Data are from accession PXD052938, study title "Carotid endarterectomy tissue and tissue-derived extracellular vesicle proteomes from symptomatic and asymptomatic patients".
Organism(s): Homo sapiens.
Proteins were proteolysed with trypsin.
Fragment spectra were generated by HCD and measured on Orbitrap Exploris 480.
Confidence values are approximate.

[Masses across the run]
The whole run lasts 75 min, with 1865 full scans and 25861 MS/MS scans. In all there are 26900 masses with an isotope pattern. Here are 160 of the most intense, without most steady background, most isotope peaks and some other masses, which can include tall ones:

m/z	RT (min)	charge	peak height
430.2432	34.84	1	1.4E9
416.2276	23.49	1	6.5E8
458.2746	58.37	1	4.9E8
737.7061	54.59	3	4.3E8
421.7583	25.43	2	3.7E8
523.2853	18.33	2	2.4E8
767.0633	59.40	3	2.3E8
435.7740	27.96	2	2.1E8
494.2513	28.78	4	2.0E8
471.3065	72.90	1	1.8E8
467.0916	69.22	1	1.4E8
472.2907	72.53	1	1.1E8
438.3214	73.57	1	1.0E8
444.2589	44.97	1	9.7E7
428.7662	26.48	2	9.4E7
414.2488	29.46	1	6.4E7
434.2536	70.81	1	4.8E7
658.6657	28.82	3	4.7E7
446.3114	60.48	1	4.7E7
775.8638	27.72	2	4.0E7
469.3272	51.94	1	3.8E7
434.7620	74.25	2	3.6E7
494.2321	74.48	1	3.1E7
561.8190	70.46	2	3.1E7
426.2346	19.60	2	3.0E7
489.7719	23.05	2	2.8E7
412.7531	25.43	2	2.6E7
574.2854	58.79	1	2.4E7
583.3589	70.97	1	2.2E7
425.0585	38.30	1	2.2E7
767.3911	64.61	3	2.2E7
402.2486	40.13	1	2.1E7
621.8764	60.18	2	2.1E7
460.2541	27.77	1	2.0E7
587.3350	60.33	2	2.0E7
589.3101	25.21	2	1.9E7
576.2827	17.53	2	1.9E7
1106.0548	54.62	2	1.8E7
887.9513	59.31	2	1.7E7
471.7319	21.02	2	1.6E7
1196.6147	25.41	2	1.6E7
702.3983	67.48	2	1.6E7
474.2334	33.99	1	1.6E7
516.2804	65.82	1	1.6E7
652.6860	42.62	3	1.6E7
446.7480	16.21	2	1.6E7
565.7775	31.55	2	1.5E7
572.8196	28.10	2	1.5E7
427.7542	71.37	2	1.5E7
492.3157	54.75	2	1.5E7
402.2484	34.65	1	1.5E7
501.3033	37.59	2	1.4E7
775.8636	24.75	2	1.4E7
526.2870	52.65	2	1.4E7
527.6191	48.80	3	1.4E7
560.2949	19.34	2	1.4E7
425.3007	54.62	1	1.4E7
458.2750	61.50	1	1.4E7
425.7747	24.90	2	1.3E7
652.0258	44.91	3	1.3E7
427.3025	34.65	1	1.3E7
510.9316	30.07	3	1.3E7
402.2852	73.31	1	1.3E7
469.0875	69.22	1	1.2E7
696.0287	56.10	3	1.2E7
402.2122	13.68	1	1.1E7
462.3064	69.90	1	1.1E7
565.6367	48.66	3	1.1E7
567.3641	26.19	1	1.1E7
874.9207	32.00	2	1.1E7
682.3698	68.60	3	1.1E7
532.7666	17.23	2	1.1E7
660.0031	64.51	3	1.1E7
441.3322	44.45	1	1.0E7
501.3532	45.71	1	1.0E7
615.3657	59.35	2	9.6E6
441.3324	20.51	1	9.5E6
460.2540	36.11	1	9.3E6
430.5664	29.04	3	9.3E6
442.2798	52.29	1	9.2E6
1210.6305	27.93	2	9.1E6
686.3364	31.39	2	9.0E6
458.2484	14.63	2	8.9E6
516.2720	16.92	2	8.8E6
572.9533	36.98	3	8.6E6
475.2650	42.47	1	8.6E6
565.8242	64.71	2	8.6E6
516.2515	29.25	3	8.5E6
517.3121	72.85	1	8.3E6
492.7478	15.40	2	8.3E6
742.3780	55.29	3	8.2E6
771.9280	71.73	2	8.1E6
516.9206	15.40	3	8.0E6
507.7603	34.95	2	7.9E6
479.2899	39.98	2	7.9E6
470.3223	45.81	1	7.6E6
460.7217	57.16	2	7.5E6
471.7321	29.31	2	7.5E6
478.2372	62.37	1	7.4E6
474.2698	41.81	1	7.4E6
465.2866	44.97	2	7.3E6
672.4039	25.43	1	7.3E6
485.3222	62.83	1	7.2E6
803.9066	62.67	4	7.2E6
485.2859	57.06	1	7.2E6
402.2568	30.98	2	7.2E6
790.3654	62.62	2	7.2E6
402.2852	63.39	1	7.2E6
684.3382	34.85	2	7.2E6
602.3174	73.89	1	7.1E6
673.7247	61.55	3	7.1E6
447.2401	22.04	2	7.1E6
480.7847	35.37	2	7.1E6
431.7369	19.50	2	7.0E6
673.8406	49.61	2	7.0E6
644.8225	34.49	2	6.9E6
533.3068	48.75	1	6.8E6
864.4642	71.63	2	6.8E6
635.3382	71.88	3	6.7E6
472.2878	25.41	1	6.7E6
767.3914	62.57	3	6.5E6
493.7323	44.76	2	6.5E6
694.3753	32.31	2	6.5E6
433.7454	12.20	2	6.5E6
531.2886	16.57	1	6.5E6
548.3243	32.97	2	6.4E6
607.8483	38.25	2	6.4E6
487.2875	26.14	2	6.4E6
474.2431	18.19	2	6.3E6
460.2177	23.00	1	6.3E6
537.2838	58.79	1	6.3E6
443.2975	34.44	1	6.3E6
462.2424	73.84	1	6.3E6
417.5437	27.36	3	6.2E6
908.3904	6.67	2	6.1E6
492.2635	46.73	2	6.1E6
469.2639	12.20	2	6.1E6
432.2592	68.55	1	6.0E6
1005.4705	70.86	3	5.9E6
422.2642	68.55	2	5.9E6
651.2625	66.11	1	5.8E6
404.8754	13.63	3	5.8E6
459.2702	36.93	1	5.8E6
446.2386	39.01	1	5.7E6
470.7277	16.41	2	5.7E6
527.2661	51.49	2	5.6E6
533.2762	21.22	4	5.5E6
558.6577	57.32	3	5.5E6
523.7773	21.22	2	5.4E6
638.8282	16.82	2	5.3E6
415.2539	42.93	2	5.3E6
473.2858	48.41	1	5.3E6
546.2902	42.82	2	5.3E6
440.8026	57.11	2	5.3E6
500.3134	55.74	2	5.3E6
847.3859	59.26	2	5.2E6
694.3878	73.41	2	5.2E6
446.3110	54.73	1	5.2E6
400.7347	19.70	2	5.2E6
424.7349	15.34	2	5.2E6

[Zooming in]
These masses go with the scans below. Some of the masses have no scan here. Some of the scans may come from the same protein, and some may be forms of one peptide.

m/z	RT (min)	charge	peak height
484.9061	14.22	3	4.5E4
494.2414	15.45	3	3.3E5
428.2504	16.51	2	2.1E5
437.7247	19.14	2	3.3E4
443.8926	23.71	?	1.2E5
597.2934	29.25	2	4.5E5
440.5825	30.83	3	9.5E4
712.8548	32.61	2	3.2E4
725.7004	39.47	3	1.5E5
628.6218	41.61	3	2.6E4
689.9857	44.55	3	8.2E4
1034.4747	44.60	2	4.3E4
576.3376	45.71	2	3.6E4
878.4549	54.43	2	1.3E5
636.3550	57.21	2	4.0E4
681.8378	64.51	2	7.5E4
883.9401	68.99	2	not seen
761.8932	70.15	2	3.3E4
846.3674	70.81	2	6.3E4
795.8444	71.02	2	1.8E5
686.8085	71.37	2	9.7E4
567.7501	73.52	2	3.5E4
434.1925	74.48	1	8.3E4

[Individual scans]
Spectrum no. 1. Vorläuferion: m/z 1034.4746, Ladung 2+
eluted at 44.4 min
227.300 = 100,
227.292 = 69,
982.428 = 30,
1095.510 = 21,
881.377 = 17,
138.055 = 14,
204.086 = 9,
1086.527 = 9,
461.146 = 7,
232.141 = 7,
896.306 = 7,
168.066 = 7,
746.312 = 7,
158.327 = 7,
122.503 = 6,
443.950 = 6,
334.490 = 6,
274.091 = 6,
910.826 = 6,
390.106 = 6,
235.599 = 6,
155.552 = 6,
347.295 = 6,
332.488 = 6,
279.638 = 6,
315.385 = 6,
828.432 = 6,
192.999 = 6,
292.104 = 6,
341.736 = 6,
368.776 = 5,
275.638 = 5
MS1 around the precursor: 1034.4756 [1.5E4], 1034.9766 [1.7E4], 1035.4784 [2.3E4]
Possible sequences:
1. AC(+57.02)NDATLVQITSNM(+15.99)DSVGR, 90%
Peak labels:
y2 232.141
int(C(+57.02)ND) 390.106
b4 461.146
b7 746.312
y8 881.377
y9 982.428
b10 1086.527
y10 1095.510

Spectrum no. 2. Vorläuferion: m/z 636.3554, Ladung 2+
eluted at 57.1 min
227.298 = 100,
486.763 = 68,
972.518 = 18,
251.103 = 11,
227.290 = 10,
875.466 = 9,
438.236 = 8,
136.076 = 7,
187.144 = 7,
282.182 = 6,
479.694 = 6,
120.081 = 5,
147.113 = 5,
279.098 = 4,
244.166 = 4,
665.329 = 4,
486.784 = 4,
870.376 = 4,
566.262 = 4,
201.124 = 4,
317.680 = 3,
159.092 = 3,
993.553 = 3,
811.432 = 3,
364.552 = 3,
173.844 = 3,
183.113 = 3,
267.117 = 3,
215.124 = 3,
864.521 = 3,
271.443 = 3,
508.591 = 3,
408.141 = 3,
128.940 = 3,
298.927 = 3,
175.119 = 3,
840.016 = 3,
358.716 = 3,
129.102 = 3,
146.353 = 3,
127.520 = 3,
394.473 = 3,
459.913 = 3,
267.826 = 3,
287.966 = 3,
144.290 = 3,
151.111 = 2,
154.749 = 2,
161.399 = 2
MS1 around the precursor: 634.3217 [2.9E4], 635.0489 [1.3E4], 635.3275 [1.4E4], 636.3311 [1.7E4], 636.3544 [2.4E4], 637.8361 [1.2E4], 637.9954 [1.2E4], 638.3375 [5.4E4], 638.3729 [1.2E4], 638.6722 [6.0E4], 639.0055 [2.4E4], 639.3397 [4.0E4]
Possible sequences:
1. LSVPPLVEVM(+31.99)R, 90%
Peak labels:
y1 175.119
b2-18 183.113
b2 201.124
b3-18 282.182
y7(2+) 438.236
y8(2+) 486.763
y4 566.262
y5 665.329
y7 875.466
y8 972.518

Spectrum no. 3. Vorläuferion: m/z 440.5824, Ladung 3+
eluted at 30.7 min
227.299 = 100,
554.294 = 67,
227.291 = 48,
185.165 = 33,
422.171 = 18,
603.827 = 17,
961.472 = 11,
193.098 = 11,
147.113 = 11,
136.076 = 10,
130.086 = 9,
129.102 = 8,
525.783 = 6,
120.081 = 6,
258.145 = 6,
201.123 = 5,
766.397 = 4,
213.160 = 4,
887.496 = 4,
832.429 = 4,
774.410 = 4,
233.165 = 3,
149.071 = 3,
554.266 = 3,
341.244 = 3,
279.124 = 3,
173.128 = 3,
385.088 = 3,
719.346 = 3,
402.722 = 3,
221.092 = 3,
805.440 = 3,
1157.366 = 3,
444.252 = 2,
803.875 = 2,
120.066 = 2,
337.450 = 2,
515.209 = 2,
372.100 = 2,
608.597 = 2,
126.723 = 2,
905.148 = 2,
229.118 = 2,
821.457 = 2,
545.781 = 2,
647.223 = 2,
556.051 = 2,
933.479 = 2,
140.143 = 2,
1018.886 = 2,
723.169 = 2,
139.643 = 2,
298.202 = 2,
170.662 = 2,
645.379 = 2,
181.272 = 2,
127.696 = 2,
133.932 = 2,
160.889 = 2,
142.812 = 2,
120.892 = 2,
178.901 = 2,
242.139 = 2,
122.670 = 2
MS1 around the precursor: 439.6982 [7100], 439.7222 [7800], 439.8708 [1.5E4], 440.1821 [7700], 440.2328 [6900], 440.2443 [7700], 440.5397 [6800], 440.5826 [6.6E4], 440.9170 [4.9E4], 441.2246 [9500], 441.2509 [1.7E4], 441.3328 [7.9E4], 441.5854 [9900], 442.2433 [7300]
Possible sequences:
1. LVGYLDRNLEK, 99%
Peak labels:
y1-18 129.102
y1-17 130.086
Imm-Y 136.076
y1 147.113
a2 185.165
b2 213.160
y2-18 258.145
y7(2+) 444.252
y8(2+) 525.783
y9-17(2+) 545.781
y9(2+) 554.294
y10(2+) 603.827
y6 774.410
y7 887.496

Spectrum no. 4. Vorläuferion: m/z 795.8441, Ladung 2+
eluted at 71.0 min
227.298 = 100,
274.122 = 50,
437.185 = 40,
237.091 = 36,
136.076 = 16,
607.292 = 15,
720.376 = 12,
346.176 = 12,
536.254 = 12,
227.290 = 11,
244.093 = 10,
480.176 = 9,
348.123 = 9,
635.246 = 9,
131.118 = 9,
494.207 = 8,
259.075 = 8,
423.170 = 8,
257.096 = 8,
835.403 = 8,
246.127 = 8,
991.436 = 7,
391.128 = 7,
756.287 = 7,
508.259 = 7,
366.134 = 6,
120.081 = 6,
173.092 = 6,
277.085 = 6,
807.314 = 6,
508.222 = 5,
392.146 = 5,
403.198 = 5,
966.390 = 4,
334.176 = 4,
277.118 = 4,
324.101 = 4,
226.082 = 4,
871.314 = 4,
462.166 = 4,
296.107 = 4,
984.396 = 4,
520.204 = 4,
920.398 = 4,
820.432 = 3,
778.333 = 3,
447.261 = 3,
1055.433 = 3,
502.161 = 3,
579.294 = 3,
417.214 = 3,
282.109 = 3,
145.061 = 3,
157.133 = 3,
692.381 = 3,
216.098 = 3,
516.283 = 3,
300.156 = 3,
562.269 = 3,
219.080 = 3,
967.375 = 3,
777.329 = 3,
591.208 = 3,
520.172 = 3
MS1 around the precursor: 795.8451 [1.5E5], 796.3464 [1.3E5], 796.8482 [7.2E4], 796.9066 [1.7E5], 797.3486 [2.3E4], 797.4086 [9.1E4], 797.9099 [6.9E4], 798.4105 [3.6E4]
Possible sequences:
1. LC(+57.02)YVALDFENEM(+15.99)A, 99%
Peak labels:
Imm-F 120.081
Imm-Y 136.076
y2-64 173.092
int(EN-28) 216.098
y2-18 219.080
int(EN-18) 226.082
y2 237.091
int(EN) 244.093
a2 246.127
int(EM(+15.99)-18) 259.075
b2 274.122
int(EM(+15.99)) 277.085
int(FE) 277.118
int(C(+57.02)Y-28) 296.107
int(ALD) 300.156
int(C(+57.02)Y) 324.101
int(YVA) 334.176
y3-18 348.123
y3 366.134
int(NEM(+15.99)) 391.128
int(DFE) 392.146
int(C(+57.02)YV) 423.170
b3 437.185
int(YVAL) 447.261
y4-18 462.166
y4 480.176
int(C(+57.02)YVA) 494.207
a4 508.259
int(ENEM(+15.99)) 520.172
int(FENE) 520.204
b4 536.254
a5 579.294
y5-18 591.208
b5 607.292
a6 692.381
b6 720.376
y6 756.287
y7-64 807.314
b7 835.403
y7 871.314
y8-64 920.398
y8-18 966.390
y8-17 967.375
y8 984.396
y9-64 991.436
y9 1055.433

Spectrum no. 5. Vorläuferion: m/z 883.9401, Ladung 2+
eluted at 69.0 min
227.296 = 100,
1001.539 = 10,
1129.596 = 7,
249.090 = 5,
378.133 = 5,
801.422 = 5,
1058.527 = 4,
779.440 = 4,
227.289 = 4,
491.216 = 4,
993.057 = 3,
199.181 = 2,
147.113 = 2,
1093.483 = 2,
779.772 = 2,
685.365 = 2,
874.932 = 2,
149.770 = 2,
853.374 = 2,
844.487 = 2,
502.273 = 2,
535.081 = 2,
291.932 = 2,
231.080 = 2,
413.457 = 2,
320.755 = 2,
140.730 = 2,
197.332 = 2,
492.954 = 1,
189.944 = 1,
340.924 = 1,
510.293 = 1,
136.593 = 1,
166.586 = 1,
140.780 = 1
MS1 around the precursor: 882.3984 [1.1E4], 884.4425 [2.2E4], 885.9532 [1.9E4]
Possible sequences:
1. M(+15.99)TELFQSLADLNNVR, 99%
Peak labels:
b2-18 231.080
b2 249.090
b3 378.133
b4 491.216
y4 502.273
y7 801.422
b7 853.374
prec-18(2+) 874.932
y9 1001.539
y10 1129.596

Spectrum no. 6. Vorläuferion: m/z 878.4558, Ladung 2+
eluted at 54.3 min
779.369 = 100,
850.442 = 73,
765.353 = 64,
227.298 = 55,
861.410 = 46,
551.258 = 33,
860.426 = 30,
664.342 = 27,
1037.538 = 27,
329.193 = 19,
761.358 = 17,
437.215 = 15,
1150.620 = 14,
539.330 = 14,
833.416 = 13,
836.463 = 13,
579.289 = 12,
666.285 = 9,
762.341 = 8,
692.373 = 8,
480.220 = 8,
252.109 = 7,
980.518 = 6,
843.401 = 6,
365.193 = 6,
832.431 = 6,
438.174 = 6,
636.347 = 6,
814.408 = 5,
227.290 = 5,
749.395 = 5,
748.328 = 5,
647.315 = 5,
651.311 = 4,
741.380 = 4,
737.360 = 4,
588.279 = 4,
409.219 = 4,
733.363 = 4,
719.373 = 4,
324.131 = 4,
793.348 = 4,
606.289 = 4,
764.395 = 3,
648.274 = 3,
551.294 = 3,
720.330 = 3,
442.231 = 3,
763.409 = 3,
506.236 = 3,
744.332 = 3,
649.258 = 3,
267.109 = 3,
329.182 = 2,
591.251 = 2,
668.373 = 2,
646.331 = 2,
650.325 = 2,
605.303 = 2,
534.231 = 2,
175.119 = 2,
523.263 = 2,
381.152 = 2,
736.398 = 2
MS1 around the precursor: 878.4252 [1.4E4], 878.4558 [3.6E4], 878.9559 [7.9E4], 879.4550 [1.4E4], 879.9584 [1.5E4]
Possible sequences:
1. LSW(+3.99)SQLGGSPAEPIPGR, 80%
Peak labels:
y1 175.119
y3 329.193
y5 539.330
b5-18 588.279
b5 606.289
y6 668.373
b6 719.373
b8 833.416
y8 836.463
y10 980.518
y11 1037.538
y12 1150.620

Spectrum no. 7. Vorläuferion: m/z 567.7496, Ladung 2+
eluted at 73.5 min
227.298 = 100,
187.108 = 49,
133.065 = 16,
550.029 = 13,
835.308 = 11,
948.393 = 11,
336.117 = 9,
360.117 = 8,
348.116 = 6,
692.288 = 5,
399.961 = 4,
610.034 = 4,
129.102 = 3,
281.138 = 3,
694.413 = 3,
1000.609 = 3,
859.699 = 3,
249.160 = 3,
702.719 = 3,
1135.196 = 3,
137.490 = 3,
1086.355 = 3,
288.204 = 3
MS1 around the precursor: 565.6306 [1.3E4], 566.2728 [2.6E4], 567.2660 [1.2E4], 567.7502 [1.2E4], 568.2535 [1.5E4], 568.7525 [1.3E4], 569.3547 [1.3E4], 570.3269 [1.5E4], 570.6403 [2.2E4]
Possible sequences:
1. SVNDEGSSDPK, 35%
Peak labels:
y1-18 129.102
b2 187.108
y9 948.393

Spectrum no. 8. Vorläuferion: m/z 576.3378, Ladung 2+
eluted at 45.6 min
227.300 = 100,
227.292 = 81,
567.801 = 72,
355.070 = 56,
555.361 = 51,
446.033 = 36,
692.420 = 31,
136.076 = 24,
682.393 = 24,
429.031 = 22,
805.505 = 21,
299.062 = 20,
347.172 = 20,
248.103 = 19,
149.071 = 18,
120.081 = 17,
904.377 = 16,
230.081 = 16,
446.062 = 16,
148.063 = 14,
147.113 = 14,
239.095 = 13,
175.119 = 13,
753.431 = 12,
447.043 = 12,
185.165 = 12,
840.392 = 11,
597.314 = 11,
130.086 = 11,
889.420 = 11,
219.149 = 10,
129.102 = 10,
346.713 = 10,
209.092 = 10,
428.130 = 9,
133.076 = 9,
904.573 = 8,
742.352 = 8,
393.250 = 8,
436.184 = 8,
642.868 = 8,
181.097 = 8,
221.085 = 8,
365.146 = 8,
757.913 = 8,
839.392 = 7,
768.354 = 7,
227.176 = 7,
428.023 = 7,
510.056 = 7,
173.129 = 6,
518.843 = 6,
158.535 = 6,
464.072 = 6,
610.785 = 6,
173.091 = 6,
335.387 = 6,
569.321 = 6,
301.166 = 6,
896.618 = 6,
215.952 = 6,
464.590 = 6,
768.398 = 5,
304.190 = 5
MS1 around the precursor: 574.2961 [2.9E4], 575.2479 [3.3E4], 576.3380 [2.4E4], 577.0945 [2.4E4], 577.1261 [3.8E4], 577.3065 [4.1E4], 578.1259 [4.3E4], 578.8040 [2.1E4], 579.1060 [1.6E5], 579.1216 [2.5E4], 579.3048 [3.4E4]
Possible sequences:
1. GW(+3.99)VIHPLGLR, 90%
Peak labels:
y1 175.119
b2 248.103
y6(2+) 346.713
b3 347.172
y5 555.361
a5 569.321
b5 597.314
y6 692.420
y7 805.505
y8 904.573

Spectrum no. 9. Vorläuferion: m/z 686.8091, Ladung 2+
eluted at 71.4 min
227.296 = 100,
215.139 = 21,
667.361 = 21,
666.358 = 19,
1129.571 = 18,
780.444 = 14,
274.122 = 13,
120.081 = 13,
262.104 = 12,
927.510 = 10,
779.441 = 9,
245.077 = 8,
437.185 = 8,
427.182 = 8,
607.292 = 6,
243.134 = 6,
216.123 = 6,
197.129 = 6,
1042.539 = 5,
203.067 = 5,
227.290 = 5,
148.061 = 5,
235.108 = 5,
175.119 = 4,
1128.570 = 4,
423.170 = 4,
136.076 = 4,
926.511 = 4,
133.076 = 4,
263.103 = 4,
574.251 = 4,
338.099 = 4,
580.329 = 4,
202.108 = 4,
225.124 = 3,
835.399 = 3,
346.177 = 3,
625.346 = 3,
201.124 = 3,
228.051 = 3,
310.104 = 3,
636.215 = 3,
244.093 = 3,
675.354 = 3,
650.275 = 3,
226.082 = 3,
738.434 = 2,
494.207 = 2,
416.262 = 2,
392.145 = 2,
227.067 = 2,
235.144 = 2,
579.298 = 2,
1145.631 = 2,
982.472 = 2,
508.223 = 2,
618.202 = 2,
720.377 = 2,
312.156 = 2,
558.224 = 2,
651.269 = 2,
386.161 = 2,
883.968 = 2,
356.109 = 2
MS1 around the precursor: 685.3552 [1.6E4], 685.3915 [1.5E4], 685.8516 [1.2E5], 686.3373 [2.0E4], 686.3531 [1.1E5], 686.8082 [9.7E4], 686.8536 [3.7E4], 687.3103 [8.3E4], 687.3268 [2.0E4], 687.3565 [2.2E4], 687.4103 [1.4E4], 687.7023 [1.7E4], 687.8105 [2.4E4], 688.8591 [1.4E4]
Against scan 4, this peptide measures about 218.07 Da lighter. Shared peaks include scan 4's b2, b3, b5, b6 and b7. Shifted by that mass: that scan's y3 to 148.061 (y1 here), y4 to 262.104 (y2 here).
Possible sequences:
1. LC(+57.02)YVALDFENE, 99%
Peak labels:
Imm-F 120.081
Imm-Y 136.076
y1 148.061
y2-18 244.093
y2-17 245.077
y2 262.104
b2 274.122
b3 437.185
a5 579.298
b5 607.292
y5-17 636.215
b6 720.377
b7 835.399
b8 982.472

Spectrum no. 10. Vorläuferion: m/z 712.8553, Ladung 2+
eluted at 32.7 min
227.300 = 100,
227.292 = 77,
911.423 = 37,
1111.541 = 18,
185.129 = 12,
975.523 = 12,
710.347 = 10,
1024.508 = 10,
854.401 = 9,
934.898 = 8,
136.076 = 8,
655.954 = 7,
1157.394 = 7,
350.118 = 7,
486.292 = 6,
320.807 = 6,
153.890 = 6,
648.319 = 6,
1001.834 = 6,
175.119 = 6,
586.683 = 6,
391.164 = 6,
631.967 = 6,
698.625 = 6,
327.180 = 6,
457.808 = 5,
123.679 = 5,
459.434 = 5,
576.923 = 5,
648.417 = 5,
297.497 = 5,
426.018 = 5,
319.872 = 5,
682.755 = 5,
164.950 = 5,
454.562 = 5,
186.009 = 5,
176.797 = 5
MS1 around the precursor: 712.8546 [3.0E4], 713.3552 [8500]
Possible sequences:
1. IAESLGGSGYSVER, 99%
Peak labels:
Imm-Y 136.076
y1 175.119
b2 185.129
y6 710.347
y8 854.401
y9 911.423
y10 1024.508
y11 1111.541

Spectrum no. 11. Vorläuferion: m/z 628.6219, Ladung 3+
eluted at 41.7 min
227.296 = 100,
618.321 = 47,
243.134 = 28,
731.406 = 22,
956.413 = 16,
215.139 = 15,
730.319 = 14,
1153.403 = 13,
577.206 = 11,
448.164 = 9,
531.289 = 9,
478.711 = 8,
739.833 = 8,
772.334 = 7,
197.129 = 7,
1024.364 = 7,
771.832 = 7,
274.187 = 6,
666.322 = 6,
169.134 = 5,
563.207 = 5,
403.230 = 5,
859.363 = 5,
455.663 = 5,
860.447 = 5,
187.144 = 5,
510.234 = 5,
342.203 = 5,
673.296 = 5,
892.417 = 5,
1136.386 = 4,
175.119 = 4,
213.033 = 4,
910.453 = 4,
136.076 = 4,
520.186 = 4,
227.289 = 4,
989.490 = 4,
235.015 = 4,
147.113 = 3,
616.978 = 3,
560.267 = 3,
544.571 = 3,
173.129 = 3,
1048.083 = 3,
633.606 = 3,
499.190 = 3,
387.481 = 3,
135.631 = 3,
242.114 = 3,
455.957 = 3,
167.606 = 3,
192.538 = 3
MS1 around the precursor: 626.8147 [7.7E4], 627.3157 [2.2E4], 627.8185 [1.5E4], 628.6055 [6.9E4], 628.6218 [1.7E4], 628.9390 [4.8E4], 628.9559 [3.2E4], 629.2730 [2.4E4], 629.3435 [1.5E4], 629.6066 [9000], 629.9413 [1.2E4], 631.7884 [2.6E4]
Possible sequences:
1. LEVPVEM(+15.99)NPEGYM(+15.99)TSR, 99%
Peak labels:
Imm-Y 136.076
y1 175.119
a2 215.139
b2 243.134
b3 342.203
y8(2+) 478.711
int(YM(+15.99)TS) 499.190
y4 510.234
y6-64 666.322
y5 673.296
y6 730.319
y13-64(2+) 739.833
y13(2+) 771.832
y13(2+) iso1 772.334
y7 859.363
y8-64 892.417
y8 956.413

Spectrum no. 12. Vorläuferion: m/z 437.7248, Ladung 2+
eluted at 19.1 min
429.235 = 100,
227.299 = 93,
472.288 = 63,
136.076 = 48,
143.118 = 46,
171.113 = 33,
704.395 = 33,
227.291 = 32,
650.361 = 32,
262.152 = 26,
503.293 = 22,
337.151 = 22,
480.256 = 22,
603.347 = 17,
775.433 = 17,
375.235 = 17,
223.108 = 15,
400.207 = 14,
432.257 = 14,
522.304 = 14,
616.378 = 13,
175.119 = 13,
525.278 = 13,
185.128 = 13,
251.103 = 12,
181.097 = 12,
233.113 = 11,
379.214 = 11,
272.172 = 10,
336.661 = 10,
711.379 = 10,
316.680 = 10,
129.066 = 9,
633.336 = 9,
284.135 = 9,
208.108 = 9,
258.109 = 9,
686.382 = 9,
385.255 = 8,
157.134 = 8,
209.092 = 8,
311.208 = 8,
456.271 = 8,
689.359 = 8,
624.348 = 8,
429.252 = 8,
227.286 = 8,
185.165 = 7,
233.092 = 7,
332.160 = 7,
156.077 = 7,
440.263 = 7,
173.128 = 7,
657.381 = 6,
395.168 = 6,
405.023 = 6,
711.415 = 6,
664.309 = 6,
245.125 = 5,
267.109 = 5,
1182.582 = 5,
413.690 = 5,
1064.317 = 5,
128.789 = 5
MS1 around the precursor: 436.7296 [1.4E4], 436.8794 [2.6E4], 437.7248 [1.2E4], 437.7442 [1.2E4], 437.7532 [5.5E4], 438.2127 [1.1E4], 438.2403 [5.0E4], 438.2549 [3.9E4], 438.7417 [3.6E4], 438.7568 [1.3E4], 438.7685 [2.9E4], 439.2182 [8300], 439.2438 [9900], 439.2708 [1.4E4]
Possible sequences:
1. YSVLQQH, 85%
Peak labels:
Imm-Y 136.076
y1 156.077
a2 223.108
b2-18 233.092
b2 251.103
y2-17 267.109
y2 284.135
b3-18 332.160
y3-17 395.168
y4 525.278
y5 624.348
y6 711.379

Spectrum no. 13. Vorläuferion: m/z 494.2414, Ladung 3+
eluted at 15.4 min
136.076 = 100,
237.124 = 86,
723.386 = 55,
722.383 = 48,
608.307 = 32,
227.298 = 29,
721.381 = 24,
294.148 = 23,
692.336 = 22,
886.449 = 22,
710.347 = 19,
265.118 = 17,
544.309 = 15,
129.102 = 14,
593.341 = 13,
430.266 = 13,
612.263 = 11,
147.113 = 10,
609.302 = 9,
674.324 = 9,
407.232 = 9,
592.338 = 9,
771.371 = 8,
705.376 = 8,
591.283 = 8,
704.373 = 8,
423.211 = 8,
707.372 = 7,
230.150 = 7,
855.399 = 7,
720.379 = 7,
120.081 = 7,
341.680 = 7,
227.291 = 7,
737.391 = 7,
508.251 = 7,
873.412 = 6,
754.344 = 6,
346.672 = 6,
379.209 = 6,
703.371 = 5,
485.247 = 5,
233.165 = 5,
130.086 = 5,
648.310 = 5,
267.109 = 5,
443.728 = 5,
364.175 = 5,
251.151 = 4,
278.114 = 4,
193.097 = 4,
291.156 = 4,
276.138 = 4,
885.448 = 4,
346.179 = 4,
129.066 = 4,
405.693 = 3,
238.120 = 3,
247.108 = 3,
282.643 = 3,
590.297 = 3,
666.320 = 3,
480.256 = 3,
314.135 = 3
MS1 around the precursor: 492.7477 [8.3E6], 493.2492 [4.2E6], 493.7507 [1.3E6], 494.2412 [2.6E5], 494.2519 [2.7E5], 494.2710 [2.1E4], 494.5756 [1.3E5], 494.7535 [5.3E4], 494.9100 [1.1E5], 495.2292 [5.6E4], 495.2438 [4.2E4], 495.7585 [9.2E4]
Possible sequences:
1. AGIHETTYNSIM(+15.99)K, 99%
Peak labels:
b2 129.066
y1-18 129.102
y1-17 130.086
Imm-Y 136.076
y1 147.113
y2-64 230.150
y2-18 276.138
y2 294.148
b7-18(2+) 346.672
b4 379.209
y3 407.232
y4-64 430.266
a5 480.256
b5 508.251
y5-64 544.309
y5-18 590.297
b6-18 591.283
y5 608.307
b6 609.302
b7-18 692.336
y6-64 707.372
b7 710.347
y6-17 754.344
y6 771.371
b8-18 855.399
b8 873.412

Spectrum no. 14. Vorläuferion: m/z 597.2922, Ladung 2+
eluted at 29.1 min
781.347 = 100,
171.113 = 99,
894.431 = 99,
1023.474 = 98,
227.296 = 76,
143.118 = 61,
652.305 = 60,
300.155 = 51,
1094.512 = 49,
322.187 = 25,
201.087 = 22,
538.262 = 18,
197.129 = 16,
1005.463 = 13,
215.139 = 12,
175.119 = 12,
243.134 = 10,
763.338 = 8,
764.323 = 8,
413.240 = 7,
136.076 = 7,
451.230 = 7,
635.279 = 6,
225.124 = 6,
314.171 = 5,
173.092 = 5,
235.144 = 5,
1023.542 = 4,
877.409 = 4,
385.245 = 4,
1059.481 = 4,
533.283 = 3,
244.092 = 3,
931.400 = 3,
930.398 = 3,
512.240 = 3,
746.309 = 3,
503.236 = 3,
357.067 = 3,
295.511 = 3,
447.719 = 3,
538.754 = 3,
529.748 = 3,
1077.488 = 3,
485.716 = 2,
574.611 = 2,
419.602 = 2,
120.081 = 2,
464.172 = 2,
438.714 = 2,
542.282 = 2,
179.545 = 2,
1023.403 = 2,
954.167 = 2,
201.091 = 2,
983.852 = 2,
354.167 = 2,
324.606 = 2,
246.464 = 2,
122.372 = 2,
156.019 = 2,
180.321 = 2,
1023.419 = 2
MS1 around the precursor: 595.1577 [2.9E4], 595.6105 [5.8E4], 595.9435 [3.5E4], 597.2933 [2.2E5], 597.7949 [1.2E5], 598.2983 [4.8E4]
Possible sequences:
1. VAELENSEFR, 99%
Peak labels:
Imm-F 120.081
a2 143.118
b2 171.113
int(AE-28) 173.092
y1 175.119
int(AE) 201.087
int(EL-28) 215.139
int(EL-18) 225.124
int(EL) 243.134
int(EN) 244.092
b3 300.155
int(AEL) 314.171
y2 322.187
a4 385.245
b4 413.240
y7-18(2+) 438.714
y7(2+) 447.719
y3 451.230
y8-18(2+) 503.236
y8(2+) 512.240
y4 538.262
y9-18(2+) 538.754
b5 542.282
y5-17 635.279
y5 652.305
y6-18 763.338
y6-17 764.323
y6 781.347
y7-17 877.409
y7 894.431
y8-18 1005.463
y8 1023.474
y9-17 1077.488
y9 1094.512

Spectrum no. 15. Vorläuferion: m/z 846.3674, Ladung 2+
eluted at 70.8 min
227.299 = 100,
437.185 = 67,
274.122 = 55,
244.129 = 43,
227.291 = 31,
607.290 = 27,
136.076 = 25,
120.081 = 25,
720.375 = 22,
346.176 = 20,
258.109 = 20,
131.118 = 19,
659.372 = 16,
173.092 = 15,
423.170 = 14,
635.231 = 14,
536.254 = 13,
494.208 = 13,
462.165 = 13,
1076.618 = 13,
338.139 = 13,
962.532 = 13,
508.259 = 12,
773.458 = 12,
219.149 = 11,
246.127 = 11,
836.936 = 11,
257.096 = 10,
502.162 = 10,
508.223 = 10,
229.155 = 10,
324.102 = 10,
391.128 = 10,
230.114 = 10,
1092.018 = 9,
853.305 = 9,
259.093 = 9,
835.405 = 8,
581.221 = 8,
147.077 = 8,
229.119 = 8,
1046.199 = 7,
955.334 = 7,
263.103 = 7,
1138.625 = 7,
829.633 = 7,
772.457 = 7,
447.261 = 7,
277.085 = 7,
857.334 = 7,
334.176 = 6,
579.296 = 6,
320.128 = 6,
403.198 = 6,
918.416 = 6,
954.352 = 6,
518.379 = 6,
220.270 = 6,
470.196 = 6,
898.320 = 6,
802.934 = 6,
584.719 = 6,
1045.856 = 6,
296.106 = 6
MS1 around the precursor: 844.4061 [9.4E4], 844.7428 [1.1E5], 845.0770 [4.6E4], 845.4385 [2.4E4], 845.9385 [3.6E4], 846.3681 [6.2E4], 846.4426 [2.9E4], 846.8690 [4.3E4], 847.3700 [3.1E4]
Relative to scan 4, the neutral mass is about 101.05 Da heavier. Recurring here: that scan's b2, b3, b4, b5, b6 and b7. Shifted by that mass: scan 4's y2 to 338.139 (y3 here), y4 to 581.221 (y5 here), y6 to 857.334 (y7 here).
Possible sequences:
1. LC(+57.02)YVALDFENEM(+15.99)AT, 99%
Peak labels:
Imm-F 120.081
Imm-Y 136.076
y2-18 173.092
a2 246.127
b2 274.122
y3-18 320.128
int(YVA) 334.176
y3 338.139
int(NEM(+15.99)) 391.128
int(C(+57.02)YV) 423.170
b3 437.185
int(YVAL) 447.261
int(NEM(+15.99)A) 462.165
int(C(+57.02)YVA) 494.208
a4 508.259
b4 536.254
a5 579.296
y5 581.221
b5 607.290
b6 720.375
b7 835.405
y7 857.334
y8-18 954.352
y8-17 955.334

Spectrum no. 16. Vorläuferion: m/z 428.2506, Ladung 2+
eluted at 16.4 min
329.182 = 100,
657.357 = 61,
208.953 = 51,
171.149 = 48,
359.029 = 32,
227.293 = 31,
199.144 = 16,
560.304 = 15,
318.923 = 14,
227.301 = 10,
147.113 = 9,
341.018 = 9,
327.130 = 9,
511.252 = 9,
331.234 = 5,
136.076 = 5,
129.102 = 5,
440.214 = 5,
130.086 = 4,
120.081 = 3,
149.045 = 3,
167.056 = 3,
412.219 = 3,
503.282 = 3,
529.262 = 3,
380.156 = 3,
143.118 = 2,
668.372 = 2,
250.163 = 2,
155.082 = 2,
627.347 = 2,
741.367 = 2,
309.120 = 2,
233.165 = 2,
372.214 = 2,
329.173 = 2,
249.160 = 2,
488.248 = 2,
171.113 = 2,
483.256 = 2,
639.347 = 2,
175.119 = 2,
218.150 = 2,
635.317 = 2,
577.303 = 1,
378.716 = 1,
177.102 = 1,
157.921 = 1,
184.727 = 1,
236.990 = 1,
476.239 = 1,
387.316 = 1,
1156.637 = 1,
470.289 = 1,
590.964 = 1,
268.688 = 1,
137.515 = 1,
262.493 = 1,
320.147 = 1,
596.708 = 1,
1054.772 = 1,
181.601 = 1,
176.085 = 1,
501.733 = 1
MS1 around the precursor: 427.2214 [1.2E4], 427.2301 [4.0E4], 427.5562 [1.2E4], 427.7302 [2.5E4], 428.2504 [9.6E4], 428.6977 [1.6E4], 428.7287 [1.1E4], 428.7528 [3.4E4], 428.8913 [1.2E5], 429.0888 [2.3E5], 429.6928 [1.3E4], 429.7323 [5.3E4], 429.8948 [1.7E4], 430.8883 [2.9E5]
Possible sequences:
1. VVPGGDLAK, 99%
Peak labels:
y1-18 129.102
y1-17 130.086
y1 147.113
int(PG) 155.082
a2 171.149
b2 199.144
y2 218.150
int(PGGD) 327.130
y7(2+) 329.182
y3 331.234
y8(2+) 378.716
int(PGGDL) 440.214
y5 503.282
int(PGGDLA) 511.252
y6 560.304
y7-18 639.347
y7 657.357

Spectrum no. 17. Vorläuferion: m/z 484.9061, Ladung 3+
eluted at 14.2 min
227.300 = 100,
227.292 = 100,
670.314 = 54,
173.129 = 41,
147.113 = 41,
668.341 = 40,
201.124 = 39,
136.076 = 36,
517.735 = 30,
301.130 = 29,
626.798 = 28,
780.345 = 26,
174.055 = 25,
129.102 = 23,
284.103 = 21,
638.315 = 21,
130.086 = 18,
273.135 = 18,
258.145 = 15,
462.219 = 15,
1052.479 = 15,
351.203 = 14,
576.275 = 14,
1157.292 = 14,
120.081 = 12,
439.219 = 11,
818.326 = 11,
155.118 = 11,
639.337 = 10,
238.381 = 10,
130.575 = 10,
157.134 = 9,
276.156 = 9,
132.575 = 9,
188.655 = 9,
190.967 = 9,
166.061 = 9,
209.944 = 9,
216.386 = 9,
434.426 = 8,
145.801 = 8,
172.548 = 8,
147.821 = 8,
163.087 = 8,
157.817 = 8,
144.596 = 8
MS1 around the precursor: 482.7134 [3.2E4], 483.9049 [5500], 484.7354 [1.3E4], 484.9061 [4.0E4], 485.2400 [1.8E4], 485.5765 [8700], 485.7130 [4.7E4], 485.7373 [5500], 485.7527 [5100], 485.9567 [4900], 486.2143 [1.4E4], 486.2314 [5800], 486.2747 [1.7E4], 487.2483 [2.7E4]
Possible sequences:
1. LSTVEHM(+15.99)TVYEK, 99%
Peak labels:
y1-18 129.102
y1-17 130.086
Imm-Y 136.076
y1 147.113
a2 173.129
b2 201.124
y2-18 258.145
y2 276.156
y3 439.219
y7(2+) 462.219
y8-18(2+) 517.735
y9(2+) 576.275
y10(2+) 626.798
y11-64(2+) 638.315
y5 639.337
y11(2+) 670.314
y8 1052.479

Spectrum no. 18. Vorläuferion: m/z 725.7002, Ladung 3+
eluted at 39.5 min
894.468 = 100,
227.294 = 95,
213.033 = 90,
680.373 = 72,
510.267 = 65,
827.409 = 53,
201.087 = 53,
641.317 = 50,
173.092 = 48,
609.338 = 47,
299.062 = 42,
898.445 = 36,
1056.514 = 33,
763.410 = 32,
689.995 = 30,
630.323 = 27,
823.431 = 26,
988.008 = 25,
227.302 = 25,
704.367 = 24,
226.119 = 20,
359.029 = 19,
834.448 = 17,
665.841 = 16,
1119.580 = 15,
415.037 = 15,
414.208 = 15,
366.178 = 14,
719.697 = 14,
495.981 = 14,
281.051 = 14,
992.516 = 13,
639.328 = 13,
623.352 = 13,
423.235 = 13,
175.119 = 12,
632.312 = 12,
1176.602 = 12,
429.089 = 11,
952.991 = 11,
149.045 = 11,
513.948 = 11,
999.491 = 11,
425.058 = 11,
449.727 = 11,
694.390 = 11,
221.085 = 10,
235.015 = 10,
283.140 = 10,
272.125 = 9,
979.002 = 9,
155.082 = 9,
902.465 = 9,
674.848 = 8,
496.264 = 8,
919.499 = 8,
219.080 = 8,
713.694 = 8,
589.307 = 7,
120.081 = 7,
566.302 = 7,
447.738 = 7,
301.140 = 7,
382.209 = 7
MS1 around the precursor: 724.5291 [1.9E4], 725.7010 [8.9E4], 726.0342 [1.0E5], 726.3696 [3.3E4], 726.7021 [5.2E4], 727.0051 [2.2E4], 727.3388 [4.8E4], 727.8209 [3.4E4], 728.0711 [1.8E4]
Possible sequences:
1. AEATTLHVAPQGTAM(+15.99)AVSTFR, 99%
Peak labels:
Imm-F 120.081
a2 173.092
y1 175.119
b2 201.087
int(AM(+15.99)) 219.080
int(PQ) 226.119
b3 272.125
int(PQG) 283.140
y7-64(2+) 382.209
y7(2+) 414.208
y3 423.235
b9(2+) 447.738
y8(2+) 449.727
b10(2+) 496.264
y4 510.267
y5 609.338
b13-18(2+) 630.323
y12-18(2+) 632.312
b13(2+) 639.328
y12(2+) 641.317
b14-18(2+) 665.841
b14(2+) 674.848
y6 680.373
prec-64(3+) 704.367
prec-18(3+) 719.697
y7-64 763.410
b8 823.431
y7 827.409
y8-64 834.448
b9 894.468
y8 898.445
y19-18(2+) 979.002
y19(2+) 988.008
y10-64 992.516
y9 999.491
y10 1056.514
b11 1119.580
b12 1176.602

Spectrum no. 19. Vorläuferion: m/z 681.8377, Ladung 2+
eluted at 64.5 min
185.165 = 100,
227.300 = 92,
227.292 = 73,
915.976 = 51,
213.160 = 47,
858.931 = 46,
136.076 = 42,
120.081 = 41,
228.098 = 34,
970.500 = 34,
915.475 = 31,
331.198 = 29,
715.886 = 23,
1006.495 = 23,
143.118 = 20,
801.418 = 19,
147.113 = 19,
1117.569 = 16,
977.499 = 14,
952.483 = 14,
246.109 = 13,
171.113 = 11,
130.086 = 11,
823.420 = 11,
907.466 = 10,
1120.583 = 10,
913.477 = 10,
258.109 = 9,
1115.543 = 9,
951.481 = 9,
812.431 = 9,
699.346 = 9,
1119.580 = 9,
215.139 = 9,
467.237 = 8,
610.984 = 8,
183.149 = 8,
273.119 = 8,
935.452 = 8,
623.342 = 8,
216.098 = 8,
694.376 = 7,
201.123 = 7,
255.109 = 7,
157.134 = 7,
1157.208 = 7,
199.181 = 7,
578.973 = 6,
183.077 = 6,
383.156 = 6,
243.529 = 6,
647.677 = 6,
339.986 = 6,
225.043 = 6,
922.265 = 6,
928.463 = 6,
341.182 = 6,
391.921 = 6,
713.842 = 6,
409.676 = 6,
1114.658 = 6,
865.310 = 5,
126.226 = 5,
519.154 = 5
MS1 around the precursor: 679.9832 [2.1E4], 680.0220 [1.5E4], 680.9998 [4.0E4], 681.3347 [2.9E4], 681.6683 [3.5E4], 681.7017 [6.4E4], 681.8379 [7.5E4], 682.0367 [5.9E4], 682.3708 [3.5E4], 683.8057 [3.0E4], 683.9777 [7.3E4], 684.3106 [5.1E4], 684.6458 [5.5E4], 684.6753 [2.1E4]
Possible sequences:
1. SSAFGTLNW(+3.99)FTK, 85%
Peak labels:
Imm-F 120.081
y1-17 130.086
y1 147.113
b3-18 228.098
b3 246.109
y5 699.346
y6 812.431
y7 913.477
y8-18 952.483
y8 970.500
y9 1117.569

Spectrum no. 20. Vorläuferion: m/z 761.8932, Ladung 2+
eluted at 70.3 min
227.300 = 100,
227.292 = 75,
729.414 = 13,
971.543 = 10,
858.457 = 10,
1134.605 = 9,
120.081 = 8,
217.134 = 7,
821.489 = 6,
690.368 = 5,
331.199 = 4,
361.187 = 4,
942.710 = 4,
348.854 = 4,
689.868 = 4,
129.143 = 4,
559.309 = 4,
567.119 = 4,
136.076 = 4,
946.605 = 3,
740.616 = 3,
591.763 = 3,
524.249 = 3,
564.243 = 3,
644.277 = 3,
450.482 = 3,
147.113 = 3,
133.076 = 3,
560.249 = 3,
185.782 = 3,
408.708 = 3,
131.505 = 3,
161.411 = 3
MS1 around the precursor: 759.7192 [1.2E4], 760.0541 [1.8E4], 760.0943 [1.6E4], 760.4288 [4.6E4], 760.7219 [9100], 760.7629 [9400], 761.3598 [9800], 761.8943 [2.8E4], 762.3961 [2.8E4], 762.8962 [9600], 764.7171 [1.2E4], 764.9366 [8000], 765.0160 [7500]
Possible sequences:
1. SGPFYLEGLDLSPK, 99%
Peak labels:
Imm-F 120.081
Imm-Y 136.076
y1 147.113
y3 331.199
y5 559.309
y12(2+) 689.868
y12(2+) iso1 690.368
y7 729.414
y8 858.457
y9 971.543
y10 1134.605

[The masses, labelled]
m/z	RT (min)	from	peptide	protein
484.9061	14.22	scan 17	LSTVEHM(+15.99)TVYEK	ENPP6
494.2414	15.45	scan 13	AGIHETTYNSIM(+15.99)K	ACTA2 (or a close relative)
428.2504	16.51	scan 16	VVPGGDLAK	TUBA1A (or a close relative)
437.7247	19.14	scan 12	YSVLQQH	SORT1
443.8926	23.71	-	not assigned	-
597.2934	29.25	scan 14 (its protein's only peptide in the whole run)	VAELENSEFR	CD58 (rests on one peptide)
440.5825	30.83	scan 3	LVGYLDRNLEK	PSAP
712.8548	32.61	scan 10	IAESLGGSGYSVER	EFR3A
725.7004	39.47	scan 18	AEATTLHVAPQGTAM(+15.99)AVSTFR	C8G
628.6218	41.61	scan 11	LEVPVEM(+15.99)NPEGYM(+15.99)TSR	BCAM
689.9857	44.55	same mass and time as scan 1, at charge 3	AC(+57.02)NDATLVQITSNM(+15.99)DSVGR	GNB4
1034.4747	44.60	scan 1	AC(+57.02)NDATLVQITSNM(+15.99)DSVGR	GNB4
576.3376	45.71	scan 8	GW(+3.99)VIHPLGLR	SLC4A1
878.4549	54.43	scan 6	LSW(+3.99)SQLGGSPAEPIPGR (uncertain)	BCAM, if the peptide is right
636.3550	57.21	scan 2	LSVPPLVEVM(+31.99)R	BCAM
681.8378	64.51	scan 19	SSAFGTLNW(+3.99)FTK	ANO6
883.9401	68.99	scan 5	M(+15.99)TELFQSLADLNNVR	UTRN
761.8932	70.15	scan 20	SGPFYLEGLDLSPK	NPR2
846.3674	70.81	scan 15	LC(+57.02)YVALDFENEM(+15.99)AT	ACTA2 (or a close relative)
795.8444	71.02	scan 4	LC(+57.02)YVALDFENEM(+15.99)A	ACTA2 (or a close relative)
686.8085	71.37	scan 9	LC(+57.02)YVALDFENE	ACTA2 (or a close relative)
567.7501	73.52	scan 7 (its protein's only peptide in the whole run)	SVNDEGSSDPK (only a guess)	RERE, if the peptide is right (rests on one peptide)
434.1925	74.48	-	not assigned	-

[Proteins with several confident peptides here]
- Scans 2 and 11: 2 peptides of Basal cell adhesion molecule (BCAM, P50895). These scans cover residues 35-45 and 192-207 of its 628 residues. Scan 6 may belong here too.
- Scans 4, 9, 13 and 15: 4 peptides of Actin, aortic smooth muscle (ACTA2, P62736). These scans cover residues 218-231 and 274-286 of its 377 residues. Each could also come from a close relative.